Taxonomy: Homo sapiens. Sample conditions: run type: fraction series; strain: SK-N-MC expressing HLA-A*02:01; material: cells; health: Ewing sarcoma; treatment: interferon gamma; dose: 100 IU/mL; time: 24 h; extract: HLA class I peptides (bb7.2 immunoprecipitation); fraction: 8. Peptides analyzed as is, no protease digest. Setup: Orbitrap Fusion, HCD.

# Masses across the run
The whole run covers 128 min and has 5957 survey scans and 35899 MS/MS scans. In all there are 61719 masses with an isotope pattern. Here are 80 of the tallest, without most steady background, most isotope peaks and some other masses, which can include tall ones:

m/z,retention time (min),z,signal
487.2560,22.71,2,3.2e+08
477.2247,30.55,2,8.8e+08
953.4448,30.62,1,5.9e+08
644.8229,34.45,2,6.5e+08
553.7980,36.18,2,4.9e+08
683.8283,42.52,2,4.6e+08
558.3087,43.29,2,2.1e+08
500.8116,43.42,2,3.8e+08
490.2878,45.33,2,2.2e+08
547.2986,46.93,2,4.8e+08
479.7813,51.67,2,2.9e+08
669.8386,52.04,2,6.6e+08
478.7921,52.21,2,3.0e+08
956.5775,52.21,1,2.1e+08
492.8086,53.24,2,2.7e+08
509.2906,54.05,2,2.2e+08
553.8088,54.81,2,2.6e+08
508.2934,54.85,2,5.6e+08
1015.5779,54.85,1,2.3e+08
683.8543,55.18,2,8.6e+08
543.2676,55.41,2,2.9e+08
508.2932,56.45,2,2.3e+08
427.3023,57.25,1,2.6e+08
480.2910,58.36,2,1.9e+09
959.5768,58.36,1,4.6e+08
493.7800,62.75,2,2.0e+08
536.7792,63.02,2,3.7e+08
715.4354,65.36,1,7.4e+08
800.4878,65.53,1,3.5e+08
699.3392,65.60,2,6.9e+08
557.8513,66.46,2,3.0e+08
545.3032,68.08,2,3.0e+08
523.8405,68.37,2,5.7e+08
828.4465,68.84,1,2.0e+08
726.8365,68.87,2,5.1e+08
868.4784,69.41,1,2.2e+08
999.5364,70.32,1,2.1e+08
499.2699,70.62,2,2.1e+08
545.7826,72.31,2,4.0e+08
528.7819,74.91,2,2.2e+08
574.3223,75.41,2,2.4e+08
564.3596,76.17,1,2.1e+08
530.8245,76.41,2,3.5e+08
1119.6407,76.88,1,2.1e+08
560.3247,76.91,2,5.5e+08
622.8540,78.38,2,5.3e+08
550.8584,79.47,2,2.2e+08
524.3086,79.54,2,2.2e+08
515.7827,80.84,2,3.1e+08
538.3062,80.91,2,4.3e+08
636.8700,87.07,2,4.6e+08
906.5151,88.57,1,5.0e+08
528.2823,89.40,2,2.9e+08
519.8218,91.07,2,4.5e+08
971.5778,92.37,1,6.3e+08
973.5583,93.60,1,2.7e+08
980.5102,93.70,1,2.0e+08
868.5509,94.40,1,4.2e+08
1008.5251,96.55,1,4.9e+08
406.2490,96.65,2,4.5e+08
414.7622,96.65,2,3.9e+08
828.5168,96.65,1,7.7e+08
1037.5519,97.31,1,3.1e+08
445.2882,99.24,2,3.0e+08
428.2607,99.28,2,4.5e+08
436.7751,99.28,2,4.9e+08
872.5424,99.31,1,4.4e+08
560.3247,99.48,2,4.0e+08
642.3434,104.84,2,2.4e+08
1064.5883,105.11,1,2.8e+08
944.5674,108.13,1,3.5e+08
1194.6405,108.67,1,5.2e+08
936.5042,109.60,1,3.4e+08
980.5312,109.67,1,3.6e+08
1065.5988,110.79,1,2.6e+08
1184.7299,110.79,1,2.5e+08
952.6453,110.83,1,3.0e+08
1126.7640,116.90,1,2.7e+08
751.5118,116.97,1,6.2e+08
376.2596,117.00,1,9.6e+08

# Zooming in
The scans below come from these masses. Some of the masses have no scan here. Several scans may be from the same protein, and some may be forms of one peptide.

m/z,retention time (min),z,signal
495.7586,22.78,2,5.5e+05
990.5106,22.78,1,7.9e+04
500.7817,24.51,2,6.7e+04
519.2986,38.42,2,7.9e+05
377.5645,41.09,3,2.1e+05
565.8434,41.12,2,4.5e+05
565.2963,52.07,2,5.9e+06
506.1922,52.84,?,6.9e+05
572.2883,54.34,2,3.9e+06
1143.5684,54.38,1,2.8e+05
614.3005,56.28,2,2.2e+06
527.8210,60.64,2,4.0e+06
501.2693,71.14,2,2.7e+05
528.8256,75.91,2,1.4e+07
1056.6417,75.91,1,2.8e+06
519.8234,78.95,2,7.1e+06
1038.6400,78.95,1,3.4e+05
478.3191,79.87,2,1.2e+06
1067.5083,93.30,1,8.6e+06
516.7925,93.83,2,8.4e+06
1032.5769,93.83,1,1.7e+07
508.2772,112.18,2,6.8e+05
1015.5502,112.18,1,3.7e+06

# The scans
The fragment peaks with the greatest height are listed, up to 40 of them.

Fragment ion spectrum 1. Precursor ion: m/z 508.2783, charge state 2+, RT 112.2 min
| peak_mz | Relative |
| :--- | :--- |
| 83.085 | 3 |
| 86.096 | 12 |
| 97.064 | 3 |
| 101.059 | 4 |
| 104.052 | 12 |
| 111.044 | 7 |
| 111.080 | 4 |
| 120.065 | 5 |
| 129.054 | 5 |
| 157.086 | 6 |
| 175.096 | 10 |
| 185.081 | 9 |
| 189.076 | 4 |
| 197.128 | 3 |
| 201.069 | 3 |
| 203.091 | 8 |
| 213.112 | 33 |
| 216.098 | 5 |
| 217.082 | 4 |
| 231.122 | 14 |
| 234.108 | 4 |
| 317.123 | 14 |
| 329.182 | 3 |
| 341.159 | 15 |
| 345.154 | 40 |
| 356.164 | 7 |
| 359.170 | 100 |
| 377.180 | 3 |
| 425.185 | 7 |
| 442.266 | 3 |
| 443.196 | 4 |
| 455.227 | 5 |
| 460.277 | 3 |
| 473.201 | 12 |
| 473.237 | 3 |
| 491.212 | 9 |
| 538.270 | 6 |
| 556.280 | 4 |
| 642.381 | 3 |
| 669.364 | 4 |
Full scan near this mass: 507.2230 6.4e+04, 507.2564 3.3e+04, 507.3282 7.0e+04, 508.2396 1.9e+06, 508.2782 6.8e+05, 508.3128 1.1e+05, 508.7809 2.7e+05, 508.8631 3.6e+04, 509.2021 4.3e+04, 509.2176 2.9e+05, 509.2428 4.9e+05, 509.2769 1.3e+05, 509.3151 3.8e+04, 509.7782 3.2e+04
Peak identities: y1 +T at 120.065, y2 +N at 234.108, y4 +II at 460.277, b3 +(-17.03)-QLM at 356.164, b4 +S at 443.196, b5 +L at 556.280, b6 +I at 669.364, y2-H2O at 216.098, y2-NH3 at 217.082, y3-H2O at 329.182, y4-H2O at 442.266, y6-H2O at 642.381, b4-H2O at 425.185, b5-H2O at 538.270, a2 at 197.128, imm(L/I) at 86.096, imm(M) at 104.052
Best match: (-17.03)-QLMSLIINT
Confidence: 0.99
Could also be: none in contention

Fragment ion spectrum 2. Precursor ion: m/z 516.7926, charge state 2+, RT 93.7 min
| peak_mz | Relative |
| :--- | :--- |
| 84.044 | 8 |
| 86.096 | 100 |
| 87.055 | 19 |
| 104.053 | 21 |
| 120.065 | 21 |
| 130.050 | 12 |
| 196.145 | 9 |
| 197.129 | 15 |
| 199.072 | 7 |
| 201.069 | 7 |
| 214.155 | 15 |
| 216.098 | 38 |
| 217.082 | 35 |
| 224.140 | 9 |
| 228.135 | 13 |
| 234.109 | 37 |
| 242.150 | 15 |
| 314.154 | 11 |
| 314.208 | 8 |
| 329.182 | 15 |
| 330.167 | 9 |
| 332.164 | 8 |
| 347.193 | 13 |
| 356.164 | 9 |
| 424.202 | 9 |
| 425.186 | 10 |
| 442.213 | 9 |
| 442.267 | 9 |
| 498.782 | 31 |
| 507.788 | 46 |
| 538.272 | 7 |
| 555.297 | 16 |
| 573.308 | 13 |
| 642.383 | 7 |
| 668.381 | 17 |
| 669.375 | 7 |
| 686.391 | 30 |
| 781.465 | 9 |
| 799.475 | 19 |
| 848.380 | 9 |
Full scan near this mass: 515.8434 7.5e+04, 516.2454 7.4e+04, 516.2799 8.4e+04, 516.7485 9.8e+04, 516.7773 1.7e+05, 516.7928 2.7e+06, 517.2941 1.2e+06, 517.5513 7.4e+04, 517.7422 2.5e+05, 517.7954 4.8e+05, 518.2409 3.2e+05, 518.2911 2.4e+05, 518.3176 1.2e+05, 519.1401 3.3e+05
Compared with scan 1, this peptide measures about 17.03 Da heavier. The peaks in common include that scan's y1 and y2. Moved by the same mass: scan 1's b5 to 573.308, b6 to 686.391.
Peak identities: y1 +T at 120.065, y2 +N at 234.109, y3 +I at 347.193, b2 +QL at 242.150, b5 +MSL at 573.308, b6 +I at 686.391, b7 +I at 799.475, y2-H2O at 216.098, y2-NH3 at 217.082, y3-H2O at 329.182, y3-NH3 at 330.167, y4-H2O at 442.267, y6-H2O at 642.383, b2-H2O at 224.140, b3-NH3 at 356.164, b4-H2O at 442.213, b5-H2O at 555.297, b6-H2O at 668.381, b7-H2O at 781.465, a2 at 214.155, p-H2O++ at 507.788, internal-IN at 228.135, internal-LMS-H2O at 314.154, internal-SLI at 314.208, internal-LMS at 332.164, imm(Q-NH3) at 84.044, imm(L/I) at 86.096, imm(N) at 87.055, imm(M) at 104.053
Best match: QLMSLIINT
Confidence: 0.99
Could also be: none in contention

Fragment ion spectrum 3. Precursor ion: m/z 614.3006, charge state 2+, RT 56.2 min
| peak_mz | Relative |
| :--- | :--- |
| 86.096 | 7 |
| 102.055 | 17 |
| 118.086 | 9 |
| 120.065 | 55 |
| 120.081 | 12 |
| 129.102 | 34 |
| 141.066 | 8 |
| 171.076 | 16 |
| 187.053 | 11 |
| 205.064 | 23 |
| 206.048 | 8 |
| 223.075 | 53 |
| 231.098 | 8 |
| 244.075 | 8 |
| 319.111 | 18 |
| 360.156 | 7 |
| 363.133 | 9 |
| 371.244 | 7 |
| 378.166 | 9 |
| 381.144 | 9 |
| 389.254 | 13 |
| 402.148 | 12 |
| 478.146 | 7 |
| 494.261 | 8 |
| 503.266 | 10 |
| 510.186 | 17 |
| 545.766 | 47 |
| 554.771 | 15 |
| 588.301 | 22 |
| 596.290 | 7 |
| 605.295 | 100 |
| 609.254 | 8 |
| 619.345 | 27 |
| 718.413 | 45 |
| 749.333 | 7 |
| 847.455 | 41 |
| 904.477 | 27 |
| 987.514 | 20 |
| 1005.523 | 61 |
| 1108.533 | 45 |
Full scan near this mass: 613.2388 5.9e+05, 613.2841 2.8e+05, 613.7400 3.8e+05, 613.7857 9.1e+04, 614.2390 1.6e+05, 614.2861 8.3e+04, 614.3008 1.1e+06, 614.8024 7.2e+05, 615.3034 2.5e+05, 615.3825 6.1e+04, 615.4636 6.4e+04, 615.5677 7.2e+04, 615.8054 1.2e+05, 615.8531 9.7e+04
Peak identities: y1 +T at 120.065, y2 +C at 223.075, y4 +GT at 381.144, y5 +E at 510.186, y6 +V at 609.254, b3 +KLF at 389.254, b5 +TE at 619.345, b6 +V at 718.413, b7 +E at 847.455, b8 +G at 904.477, b9 +T at 1005.523, b9++ at 503.266, b10 +C at 1108.533, b10++ at 554.771, y1-H2O at 102.055, y2-H2O at 205.064, y4-H2O at 363.133, b3-H2O at 371.244, b9-H2O at 987.514, b9-H2O++ at 494.261, b10-H2O++ at 545.766, p-H2O++ at 605.295, internal-TE at 231.098, internal-FTE-H2O at 360.156, internal-FTE at 378.166, imm(L/I) at 86.096, imm(F) at 120.081
Best match: KLFTEVEGTCT
Confidence: 0.99
Could also be: none in contention

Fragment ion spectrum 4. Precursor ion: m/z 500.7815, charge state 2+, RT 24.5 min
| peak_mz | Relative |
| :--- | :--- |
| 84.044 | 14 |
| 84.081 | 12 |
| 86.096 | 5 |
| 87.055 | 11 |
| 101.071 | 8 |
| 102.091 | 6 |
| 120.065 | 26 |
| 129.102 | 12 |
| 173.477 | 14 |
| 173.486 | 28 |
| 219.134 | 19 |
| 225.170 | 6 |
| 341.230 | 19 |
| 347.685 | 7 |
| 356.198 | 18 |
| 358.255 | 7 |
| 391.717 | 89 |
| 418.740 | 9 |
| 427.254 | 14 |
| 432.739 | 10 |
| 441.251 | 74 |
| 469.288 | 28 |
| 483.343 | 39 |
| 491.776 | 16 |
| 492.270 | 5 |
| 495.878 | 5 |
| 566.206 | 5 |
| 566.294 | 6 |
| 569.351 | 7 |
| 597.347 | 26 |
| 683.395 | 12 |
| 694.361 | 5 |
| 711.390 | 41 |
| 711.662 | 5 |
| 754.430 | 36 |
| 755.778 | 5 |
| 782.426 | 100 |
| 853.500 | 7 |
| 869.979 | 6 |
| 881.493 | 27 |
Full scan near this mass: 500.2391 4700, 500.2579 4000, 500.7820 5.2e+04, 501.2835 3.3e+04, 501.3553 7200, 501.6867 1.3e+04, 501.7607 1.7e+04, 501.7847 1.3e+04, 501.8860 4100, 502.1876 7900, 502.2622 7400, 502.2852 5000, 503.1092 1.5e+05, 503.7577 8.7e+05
Peak identities: y1 +T at 120.065, y2 +V at 219.134, b3 +RLA at 341.230, b4 +Q at 469.288, b5 +Q at 597.347, b6 +N at 711.390, b6++ at 356.198, b7 +A at 782.426, b7++ at 391.717, b8 +V at 881.493, b8++ at 441.251, b6-NH3 at 694.361, b6-NH3++ at 347.685, b8-NH3++ at 432.739, a5 at 569.351, a6 at 683.395, a7 at 754.430, a8 at 853.500, p-H2O++ at 491.776, p-NH3++ at 492.270, imm(Q-NH3) at 84.044, imm(L/I) at 86.096, imm(N) at 87.055, imm(Q) at 101.071
Best match: RLAQQNAVT
Confidence: 0.99
Could also be: none in contention

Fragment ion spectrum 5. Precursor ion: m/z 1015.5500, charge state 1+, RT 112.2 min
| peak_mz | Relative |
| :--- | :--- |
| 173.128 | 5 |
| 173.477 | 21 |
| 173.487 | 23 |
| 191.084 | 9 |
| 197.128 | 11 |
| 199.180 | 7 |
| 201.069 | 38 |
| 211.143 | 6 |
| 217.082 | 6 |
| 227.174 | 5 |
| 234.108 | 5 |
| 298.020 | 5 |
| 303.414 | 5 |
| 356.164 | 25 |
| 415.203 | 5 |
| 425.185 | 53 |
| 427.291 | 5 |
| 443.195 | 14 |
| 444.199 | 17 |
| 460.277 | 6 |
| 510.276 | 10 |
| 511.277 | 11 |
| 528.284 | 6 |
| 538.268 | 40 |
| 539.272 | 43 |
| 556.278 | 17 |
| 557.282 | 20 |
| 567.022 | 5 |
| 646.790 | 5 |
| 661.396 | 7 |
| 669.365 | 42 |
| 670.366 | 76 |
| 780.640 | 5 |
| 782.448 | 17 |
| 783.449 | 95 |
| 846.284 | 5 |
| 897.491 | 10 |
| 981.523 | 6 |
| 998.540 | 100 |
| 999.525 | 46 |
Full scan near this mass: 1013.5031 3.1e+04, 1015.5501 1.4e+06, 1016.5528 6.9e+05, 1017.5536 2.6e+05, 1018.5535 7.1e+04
Same neutral mass as scan 1, in a different charge state and at about the same time. The peaks in common include that scan's b3, b4, b5, b6, y2 and y4.
Peak identities: y2 +NT at 234.108, y4 +II at 460.277, b3 +(-17.03)-QLM at 356.164, b4 +S at 443.195, b5 +L at 556.278, b6 +I at 669.365, b7 +I at 782.448, b4-H2O at 425.185, b5-H2O at 538.268, a2 at 197.128, a4 at 415.203, a5 at 528.284, internal-SLII at 427.291
Best match: (-17.03)-QLMSLIINT
Confidence: 0.99
Could also be: none in contention

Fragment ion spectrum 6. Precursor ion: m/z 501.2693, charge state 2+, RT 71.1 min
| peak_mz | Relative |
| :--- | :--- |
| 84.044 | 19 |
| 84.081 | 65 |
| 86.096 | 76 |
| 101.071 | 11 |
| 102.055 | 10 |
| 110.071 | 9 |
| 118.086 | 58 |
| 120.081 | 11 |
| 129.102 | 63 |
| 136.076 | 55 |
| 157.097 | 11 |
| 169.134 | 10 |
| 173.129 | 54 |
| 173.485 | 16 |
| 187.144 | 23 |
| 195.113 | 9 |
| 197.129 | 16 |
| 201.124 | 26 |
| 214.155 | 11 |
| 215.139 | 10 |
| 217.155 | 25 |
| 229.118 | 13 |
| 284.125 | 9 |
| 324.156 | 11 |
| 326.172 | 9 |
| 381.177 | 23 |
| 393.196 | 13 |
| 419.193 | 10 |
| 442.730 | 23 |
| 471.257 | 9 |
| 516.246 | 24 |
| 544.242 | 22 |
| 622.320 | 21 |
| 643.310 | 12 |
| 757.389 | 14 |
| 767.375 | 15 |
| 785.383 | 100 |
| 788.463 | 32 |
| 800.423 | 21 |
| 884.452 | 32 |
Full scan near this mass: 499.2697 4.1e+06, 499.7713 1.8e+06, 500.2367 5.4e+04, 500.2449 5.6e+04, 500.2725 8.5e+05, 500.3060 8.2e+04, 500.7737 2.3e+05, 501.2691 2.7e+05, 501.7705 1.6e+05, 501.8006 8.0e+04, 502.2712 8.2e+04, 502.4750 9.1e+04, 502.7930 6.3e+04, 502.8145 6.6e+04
Peak identities: y1 +V at 118.086, y2 +V at 217.155, b6 at 622.320, b7 +Y at 785.383, b8 +V at 884.452, b7-H2O at 767.375, a1 at 101.071, a2 at 214.155, a7 at 757.389, internal-PP at 195.113, internal-PEG at 284.125, internal-PPE at 324.156, internal-PPEG at 381.177, internal-PPEGY at 544.242, internal-PPEGYV at 643.310, imm(E-H2O) at 84.044, imm(L/I) at 86.096, imm(E) at 102.055, imm(Y) at 136.076
Best match: QLPPEGYVV
Confidence: 0.90
Could also be: none in contention

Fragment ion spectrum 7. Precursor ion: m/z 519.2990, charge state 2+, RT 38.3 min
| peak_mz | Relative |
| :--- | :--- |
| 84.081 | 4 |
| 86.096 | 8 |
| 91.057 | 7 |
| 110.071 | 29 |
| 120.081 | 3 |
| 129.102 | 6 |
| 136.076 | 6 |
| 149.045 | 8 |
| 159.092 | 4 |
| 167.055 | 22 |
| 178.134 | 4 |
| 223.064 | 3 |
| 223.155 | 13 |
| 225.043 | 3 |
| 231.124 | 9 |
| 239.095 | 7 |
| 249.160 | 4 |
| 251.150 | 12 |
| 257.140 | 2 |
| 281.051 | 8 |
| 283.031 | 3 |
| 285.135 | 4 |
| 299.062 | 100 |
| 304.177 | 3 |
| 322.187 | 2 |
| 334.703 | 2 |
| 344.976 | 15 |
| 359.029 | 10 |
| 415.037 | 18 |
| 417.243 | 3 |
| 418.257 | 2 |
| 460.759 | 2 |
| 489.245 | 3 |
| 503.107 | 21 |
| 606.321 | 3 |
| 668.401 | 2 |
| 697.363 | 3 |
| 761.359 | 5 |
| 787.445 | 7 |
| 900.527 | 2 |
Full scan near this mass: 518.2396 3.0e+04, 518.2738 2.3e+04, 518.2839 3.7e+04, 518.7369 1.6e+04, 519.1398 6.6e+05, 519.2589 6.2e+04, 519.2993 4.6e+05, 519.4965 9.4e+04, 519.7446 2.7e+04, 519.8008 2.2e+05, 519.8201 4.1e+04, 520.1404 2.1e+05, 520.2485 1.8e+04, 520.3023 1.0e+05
Peak identities: y4 at 489.245, y7 +AVK at 787.445, y8 +L at 900.527, b2 +HL at 251.150, b3 +A at 322.187, b7++ at 417.243, b8++ +S at 460.759, b3-H2O at 304.177, b6-H2O at 668.401, b6-H2O++ at 334.703, a2 at 223.155, imm(K-NH3) at 84.081, imm(L/I) at 86.096, imm(H) at 110.071, imm(F) at 120.081
Best match: HLAVKHFSV
Confidence: 0.99
Could also be: none in contention

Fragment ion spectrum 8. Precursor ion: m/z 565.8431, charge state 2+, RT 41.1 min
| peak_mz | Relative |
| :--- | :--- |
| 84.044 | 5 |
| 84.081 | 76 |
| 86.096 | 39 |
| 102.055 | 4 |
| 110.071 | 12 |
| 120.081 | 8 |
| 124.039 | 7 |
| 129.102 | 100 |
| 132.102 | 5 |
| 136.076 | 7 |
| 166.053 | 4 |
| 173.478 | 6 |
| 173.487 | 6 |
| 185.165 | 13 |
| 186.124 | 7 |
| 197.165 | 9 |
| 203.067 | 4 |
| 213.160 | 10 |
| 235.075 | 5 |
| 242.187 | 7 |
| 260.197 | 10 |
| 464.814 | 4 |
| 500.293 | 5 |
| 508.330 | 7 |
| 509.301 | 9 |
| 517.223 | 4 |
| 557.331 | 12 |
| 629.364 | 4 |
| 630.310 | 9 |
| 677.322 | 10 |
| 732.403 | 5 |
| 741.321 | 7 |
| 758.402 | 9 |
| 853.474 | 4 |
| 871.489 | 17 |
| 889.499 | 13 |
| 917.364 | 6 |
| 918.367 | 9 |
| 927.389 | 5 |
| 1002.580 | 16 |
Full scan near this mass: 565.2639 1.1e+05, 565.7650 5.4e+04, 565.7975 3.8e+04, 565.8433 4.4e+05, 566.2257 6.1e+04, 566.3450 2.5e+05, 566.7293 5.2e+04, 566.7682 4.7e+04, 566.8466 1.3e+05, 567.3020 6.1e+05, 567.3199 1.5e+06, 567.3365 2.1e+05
Peak identities: y1 +I at 132.102, y2 +K at 260.197, y8 at 889.499, y9 +L at 1002.580, b2 +KL at 242.187, b6 at 629.364, b7 +E at 758.402, b8 +L at 871.489, b9++ +K at 500.293, b8-H2O at 853.474, p-NH3++ at 557.331, imm(E-H2O) at 84.044, imm(K-NH3) at 84.081, imm(L/I) at 86.096, imm(E) at 102.055
Best match: KLDSGKELKI
Confidence: 0.98
Could also be: none in contention

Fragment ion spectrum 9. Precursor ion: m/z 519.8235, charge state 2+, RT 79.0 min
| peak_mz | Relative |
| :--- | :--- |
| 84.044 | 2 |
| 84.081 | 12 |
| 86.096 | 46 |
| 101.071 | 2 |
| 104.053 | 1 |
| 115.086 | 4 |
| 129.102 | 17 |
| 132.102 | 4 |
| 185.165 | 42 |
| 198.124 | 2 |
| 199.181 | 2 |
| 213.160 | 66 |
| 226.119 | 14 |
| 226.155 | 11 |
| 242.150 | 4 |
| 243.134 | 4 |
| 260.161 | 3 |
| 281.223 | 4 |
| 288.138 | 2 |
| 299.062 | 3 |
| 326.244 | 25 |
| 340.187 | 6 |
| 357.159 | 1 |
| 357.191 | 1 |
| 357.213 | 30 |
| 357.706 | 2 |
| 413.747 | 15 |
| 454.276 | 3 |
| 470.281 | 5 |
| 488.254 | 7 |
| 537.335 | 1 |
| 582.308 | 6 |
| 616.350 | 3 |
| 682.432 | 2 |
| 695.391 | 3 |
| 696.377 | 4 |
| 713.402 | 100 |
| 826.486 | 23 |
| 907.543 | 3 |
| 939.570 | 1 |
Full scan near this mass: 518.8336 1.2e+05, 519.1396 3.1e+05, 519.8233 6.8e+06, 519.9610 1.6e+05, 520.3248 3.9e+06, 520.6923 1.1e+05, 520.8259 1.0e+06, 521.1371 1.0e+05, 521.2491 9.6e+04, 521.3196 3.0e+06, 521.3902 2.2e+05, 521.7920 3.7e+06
Peak identities: y1 +L at 132.102, y2 +Q at 260.161, y3 +P at 357.213, y4 +M at 488.254, y5 +K at 616.350, y6 +P at 713.402, y7 +I at 826.486, y7++ at 413.747, y8 +L at 939.570, b2 +VL at 213.160, b3 +I at 326.244, b6 +PKM at 682.432, b8 +PQ at 907.543, b8++ at 454.276, y2-H2O at 242.150, y2-NH3 at 243.134, y3-NH3 at 340.187, y6-NH3 at 696.377, a2 at 185.165, internal-PQ-CO at 198.124, internal-PQ at 226.119, internal-PK at 226.155, internal-MPQ at 357.159, internal-IPKM at 470.281, internal-PKMPQ at 582.308, imm(Q-NH3) at 84.044, imm(K-NH3) at 84.081, imm(L/I) at 86.096, imm(Q) at 101.071, imm(M) at 104.053
Best match: VLIPKMPQL
Confidence: 0.99
Could also be: none in contention

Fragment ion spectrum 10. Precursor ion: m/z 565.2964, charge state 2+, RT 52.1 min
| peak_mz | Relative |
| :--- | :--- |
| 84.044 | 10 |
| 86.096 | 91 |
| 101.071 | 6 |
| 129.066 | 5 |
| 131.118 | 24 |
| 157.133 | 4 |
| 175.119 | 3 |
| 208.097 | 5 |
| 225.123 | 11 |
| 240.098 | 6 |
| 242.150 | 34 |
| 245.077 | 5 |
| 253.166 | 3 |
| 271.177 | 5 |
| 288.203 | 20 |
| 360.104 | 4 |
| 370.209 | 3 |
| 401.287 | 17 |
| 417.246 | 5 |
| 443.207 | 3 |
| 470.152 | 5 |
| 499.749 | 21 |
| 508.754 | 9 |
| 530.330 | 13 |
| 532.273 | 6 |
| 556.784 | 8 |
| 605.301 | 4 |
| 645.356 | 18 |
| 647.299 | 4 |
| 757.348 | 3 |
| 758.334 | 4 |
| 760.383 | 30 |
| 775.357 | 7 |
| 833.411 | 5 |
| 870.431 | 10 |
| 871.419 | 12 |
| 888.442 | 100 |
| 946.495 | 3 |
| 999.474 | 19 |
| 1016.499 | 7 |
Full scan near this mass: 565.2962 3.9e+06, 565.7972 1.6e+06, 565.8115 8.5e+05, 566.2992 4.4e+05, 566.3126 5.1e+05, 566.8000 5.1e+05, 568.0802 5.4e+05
Peak identities: y2 +RL at 288.203, y3 +I at 401.287, y4 +E at 530.330, y5 +D at 645.356, y6 +D at 760.383, y7 +Q at 888.442, y8 +Q at 1016.499, y8++ at 508.754, b2 +IQ at 242.150, b3 +Q at 370.209, b8++ at 499.749, y2-NH3 at 271.177, y7-H2O at 870.431, y7-NH3 at 871.419, y8-NH3 at 999.474, b2-NH3 at 225.123, p-NH3++ at 556.784, internal-DE at 245.077, internal-DDE at 360.104, imm(E-H2O) at 84.044, imm(L/I) at 86.096, imm(Q) at 101.071
Best match: IQQDDEIRL
Confidence: 0.99
Could also be: none in contention

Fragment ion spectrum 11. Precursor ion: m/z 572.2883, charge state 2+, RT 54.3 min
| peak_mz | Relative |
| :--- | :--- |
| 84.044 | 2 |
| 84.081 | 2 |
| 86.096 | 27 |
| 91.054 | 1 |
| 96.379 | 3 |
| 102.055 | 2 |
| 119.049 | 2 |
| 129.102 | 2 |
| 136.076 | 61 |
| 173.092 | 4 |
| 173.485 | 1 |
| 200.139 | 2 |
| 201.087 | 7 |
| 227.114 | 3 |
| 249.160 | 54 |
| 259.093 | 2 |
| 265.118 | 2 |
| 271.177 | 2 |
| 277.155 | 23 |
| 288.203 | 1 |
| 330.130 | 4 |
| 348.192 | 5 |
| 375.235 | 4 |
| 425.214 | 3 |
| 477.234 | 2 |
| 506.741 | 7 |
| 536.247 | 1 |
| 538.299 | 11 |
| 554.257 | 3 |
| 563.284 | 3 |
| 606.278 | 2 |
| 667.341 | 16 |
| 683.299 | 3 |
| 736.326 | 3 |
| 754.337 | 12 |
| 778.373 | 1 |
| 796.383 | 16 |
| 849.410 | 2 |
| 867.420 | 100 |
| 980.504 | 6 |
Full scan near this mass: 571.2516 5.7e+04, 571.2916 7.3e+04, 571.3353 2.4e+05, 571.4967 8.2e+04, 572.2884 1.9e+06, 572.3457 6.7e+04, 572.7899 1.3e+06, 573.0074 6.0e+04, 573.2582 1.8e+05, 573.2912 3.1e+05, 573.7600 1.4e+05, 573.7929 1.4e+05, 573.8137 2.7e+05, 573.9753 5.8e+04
Peak identities: y2 +RL at 288.203, y3 +S at 375.235, y4 +Y at 538.299, y5 +E at 667.341, y6 +E at 796.383, y7 +A at 867.420, y8 +I at 980.504, b2 +YI at 277.155, b3 +A at 348.192, b4 +E at 477.234, b5 +E at 606.278, b8++ +YSR at 506.741, y2-NH3 at 271.177, y6-H2O at 778.373, y7-H2O at 849.410, a2 at 249.160, p-H2O++ at 563.284, internal-AE-CO at 173.092, internal-AE at 201.087, internal-EE at 259.093, internal-AEE at 330.130, internal-EYSR at 536.247, imm(E-H2O) at 84.044, imm(L/I) at 86.096, imm(E) at 102.055, imm(Y) at 136.076
Best match: YIAEEYSRL
Confidence: 0.99
Could also be: none in contention

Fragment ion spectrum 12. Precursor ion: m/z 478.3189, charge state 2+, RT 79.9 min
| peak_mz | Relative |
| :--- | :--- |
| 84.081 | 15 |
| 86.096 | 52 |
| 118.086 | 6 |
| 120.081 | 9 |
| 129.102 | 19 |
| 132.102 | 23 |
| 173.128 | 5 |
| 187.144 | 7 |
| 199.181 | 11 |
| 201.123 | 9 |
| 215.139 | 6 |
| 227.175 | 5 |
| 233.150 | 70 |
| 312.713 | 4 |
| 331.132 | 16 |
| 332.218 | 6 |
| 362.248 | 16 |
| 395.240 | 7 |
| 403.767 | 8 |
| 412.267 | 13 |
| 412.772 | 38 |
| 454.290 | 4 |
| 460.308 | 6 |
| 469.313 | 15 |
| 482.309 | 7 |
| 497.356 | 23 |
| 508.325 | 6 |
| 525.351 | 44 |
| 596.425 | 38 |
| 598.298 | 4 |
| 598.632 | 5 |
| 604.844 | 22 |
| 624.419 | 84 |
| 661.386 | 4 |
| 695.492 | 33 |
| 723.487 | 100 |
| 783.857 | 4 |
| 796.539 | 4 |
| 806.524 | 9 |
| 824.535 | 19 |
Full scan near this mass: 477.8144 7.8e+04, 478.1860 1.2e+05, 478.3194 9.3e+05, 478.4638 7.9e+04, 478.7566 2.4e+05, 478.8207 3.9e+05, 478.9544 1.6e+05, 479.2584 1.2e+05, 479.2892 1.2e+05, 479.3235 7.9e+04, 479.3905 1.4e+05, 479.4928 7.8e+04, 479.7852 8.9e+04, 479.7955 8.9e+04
Peak identities: y1 +L at 132.102, y2 +T at 233.150, y3 +V at 332.218, b4 at 412.267, b5 +L at 525.351, b6 +V at 624.419, b6++ at 312.713, b7 +V at 723.487, b7++ at 362.248, b8 +T at 824.535, b8++ at 412.772, y2-H2O at 215.139, b4-NH3 at 395.240, b5-NH3 at 508.325, b8-H2O at 806.524, b8-H2O++ at 403.767, a5 at 497.356, a6 at 596.425, a7 at 695.492, a8 at 796.539, p-H2O++ at 469.313, internal-VT-CO at 173.128, internal-VT at 201.123, imm(L/I) at 86.096
Best match: RALALVVTL
Confidence: 0.99
Could also be: none in contention

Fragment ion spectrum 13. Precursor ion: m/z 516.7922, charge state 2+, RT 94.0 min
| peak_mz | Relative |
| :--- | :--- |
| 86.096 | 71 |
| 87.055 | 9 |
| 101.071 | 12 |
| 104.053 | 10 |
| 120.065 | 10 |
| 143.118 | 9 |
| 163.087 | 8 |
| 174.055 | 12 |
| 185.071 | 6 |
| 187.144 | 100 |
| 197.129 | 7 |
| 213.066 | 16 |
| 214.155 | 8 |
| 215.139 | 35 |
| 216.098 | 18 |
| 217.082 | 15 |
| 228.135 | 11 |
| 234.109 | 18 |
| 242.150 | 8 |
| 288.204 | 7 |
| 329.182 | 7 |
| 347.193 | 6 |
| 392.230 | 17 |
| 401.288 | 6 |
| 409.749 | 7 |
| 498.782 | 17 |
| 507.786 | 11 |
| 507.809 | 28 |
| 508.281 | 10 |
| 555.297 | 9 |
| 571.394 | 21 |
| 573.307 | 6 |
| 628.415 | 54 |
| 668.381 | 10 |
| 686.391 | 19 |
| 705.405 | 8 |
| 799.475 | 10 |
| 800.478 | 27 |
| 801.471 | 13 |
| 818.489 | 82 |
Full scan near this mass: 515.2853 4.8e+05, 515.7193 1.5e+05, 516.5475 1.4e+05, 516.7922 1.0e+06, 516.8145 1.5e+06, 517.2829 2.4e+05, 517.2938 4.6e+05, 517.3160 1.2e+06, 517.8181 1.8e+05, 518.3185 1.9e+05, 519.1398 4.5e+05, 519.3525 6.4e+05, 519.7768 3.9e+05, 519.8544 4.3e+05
Same precursor as scan 2 and at about the same time. Recurring here: scan 2's b2, b5, b6, b7, y1, y2 and y3.
Peak identities: y1 +T at 120.065, y2 +N at 234.109, y3 +I at 347.193, b2 +QL at 242.150, b5 +MSL at 573.307, b6 +I at 686.391, b7 +I at 799.475, y2-H2O at 216.098, y2-NH3 at 217.082, y3-H2O at 329.182, b5-H2O at 555.297, b6-H2O at 668.381, a1 at 101.071, a2 at 214.155, p-H2O++ at 507.786, p-NH3++ at 508.281, imm(L/I) at 86.096, imm(N) at 87.055, imm(M) at 104.053
Best match: QLMSLIINT
Confidence: 0.99
Could also be: none in contention

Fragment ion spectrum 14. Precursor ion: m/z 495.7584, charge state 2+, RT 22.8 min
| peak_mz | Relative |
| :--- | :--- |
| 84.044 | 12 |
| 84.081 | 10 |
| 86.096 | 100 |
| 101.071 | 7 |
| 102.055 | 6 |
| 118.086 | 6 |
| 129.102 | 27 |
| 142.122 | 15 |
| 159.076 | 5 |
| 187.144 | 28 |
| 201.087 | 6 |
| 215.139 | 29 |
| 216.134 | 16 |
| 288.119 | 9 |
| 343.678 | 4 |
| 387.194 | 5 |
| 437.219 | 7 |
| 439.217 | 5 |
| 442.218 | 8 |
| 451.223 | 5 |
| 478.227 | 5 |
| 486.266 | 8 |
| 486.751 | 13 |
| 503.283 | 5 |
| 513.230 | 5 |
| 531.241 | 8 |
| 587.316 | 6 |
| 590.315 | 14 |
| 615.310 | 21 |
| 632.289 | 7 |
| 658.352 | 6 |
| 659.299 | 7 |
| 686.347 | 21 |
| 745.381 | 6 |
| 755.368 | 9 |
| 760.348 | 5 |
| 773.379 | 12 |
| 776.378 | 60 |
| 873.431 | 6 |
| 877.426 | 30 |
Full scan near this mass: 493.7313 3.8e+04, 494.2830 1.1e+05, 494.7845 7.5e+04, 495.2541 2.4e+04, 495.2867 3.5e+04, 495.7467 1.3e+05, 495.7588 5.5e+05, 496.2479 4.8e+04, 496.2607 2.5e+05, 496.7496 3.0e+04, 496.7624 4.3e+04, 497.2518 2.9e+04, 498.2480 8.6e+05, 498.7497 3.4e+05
Peak identities: y1 +V at 118.086, y4 +KEQ at 503.283, y5 +S at 590.315, y7 +GE at 776.378, y8 +T at 877.426, y8++ at 439.217, b2 +IT at 215.139, b8 at 873.431, b8++ at 437.219, a2 at 187.144, p-H2O++ at 486.751, internal-TG at 159.076, internal-SK at 216.134, internal-TGE at 288.119, imm(E-H2O) at 84.044, imm(K-NH3) at 84.081, imm(L/I) at 86.096, imm(Q) at 101.071, imm(E) at 102.055
Best match: ITGESKEQV
Confidence: 0.95
Could also be: none in contention

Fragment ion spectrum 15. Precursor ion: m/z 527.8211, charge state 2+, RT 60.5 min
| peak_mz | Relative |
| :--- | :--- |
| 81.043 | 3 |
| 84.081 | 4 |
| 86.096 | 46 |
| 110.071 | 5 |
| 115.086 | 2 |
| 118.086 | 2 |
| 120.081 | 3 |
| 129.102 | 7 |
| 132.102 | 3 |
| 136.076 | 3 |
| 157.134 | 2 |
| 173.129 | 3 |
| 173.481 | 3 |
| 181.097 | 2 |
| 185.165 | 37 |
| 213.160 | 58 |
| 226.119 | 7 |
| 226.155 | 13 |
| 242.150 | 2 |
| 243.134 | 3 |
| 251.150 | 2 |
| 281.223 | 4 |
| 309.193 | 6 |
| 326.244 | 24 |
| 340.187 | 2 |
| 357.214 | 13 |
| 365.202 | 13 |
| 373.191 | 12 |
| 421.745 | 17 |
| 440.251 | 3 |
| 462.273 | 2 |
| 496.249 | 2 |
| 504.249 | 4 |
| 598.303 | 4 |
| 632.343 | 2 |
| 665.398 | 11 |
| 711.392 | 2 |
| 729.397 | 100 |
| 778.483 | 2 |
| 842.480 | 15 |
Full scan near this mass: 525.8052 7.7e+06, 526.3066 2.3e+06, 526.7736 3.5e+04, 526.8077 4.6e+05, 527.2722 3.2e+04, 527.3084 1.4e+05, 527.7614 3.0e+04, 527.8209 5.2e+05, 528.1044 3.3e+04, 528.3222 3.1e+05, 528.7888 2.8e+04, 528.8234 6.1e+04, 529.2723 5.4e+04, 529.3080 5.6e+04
Against scan 9, the neutral mass is about 16.00 Da heavier. The peaks in common include scan 9's b2, b3, y1 and y3. Shifted by that mass, divided by the ion's charge: scan 9's b8++ to 462.273, y4 to 504.249, y5 to 632.343, y6 to 729.397, y7 to 842.480.
Peak identities: y1 +L at 132.102, y3 +PQ at 357.214, y4 +M(+15.99) at 504.249, y5 +K at 632.343, y6 +P at 729.397, y6++ at 365.202, y7 +I at 842.480, y7++ at 421.745, b2 +VL at 213.160, b3 +I at 326.244, b8++ at 462.273, y2-H2O at 242.150, y2-NH3 at 243.134, y3-NH3 at 340.187, y4-CH4SO at 440.251, y6-CH4SO at 665.398, y7-CH4SO at 778.483, a2 at 185.165, internal-PQ at 226.119, internal-PK at 226.155, internal-PKM(+15.99) at 373.191, internal-PKM(+15.99)PQ at 598.303, imm(K-NH3) at 84.081, imm(L/I) at 86.096
Best match: VLIPKM(+15.99)PQL
Confidence: 0.99
Could also be: none in contention

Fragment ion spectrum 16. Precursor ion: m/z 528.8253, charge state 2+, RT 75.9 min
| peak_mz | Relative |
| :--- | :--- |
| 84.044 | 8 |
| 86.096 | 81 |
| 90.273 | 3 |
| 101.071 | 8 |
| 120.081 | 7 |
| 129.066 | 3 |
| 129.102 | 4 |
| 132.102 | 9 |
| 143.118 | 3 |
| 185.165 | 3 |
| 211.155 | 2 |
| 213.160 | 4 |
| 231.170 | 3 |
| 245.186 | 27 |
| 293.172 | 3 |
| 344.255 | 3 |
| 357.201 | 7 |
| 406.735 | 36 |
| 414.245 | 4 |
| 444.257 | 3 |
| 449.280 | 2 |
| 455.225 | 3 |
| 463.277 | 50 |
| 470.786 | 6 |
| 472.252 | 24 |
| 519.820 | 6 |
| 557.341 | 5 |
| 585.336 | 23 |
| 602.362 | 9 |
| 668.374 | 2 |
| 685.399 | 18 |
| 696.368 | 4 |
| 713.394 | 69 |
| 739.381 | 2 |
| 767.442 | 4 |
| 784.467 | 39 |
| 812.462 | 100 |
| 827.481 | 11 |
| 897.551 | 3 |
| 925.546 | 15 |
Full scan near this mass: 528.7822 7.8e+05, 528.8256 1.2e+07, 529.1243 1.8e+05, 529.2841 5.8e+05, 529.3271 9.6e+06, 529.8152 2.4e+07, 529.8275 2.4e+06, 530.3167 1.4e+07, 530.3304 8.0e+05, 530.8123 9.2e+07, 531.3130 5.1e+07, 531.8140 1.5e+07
Peak identities: y1 +L at 132.102, y2 +L at 245.186, y3 +V at 344.255, b4 at 472.252, b5 +L at 585.336, b5++ at 293.172, b6 +Q at 713.394, b6++ at 357.201, b7 +V at 812.462, b7++ at 406.735, b8 +L at 925.546, b8++ at 463.277, b4-NH3 at 455.225, b6-NH3 at 696.368, a4 at 444.257, a5 at 557.341, a6 at 685.399, a7 at 784.467, a8 at 897.551, p-H2O++ at 519.820, internal-VL-CO at 185.165, internal-VL at 213.160, imm(E-H2O) at 84.044, imm(L/I) at 86.096, imm(Q) at 101.071
Best match: RVSELQVLL
Confidence: 0.99
Could also be: none in contention

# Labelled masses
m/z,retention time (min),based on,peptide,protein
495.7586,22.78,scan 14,ITGESKEQV,HSP90AB1 (or a close relative)
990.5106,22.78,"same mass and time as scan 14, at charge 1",ITGESKEQV,HSP90AB1 (or a close relative)
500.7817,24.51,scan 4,RLAQQNAVT,PTK2B
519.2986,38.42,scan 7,HLAVKHFSV,HSP90AB1 (or a close relative)
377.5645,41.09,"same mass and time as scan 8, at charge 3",KLDSGKELKI,HSP90AB1 (or a close relative)
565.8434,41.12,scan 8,KLDSGKELKI,HSP90AB1 (or a close relative)
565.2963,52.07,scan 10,IQQDDEIRL,POLR2G
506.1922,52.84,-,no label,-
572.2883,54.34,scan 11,YIAEEYSRL,MCM3
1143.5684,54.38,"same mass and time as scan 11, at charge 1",YIAEEYSRL,MCM3
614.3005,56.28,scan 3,KLFTEVEGTCT,POLR2G
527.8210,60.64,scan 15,VLIPKM(+15.99)PQL,ORMDL1
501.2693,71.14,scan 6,QLPPEGYVV,PTK2B
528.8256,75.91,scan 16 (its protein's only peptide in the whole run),RVSELQVLL,PIAS1 (or a close relative) (rests on one peptide)
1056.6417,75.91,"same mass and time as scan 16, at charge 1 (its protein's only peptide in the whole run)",RVSELQVLL,PIAS1 (or a close relative) (rests on one peptide)
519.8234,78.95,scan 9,VLIPKMPQL,ORMDL1
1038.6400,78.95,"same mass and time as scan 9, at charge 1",VLIPKMPQL,ORMDL1
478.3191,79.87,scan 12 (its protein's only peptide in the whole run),RALALVVTL,CCN1 (rests on one peptide)
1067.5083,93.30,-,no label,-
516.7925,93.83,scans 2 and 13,QLMSLIINT,HSP90AB1 (or a close relative)
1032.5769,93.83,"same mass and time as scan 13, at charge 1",QLMSLIINT,HSP90AB1 (or a close relative)
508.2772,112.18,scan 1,(-17.03)-QLMSLIINT,HSP90AB1 (or a close relative)
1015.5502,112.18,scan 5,(-17.03)-QLMSLIINT,HSP90AB1 (or a close relative)

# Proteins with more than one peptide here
- Scans 1, 2, 5, 7, 8, 13 and 14: 4 peptides of Heat shock protein HSP 90-beta (HSP90AB1, P08238). These scans cover residues 23-31, 64-73, 315-323 and 486-494 of its 724 residues. Each could also come from a close relative.
- Scans 3 and 10: 2 peptides of DNA-directed RNA polymerase II subunit RPB7 (POLR2G, P62487). These scans cover residues 29-39 and 137-145 of its 172 residues.
- Scans 4 and 6: 2 peptides of Protein-tyrosine kinase 2-beta (PTK2B, Q14289). These scans cover residues 900-908 and 958-966 of its 1009 residues.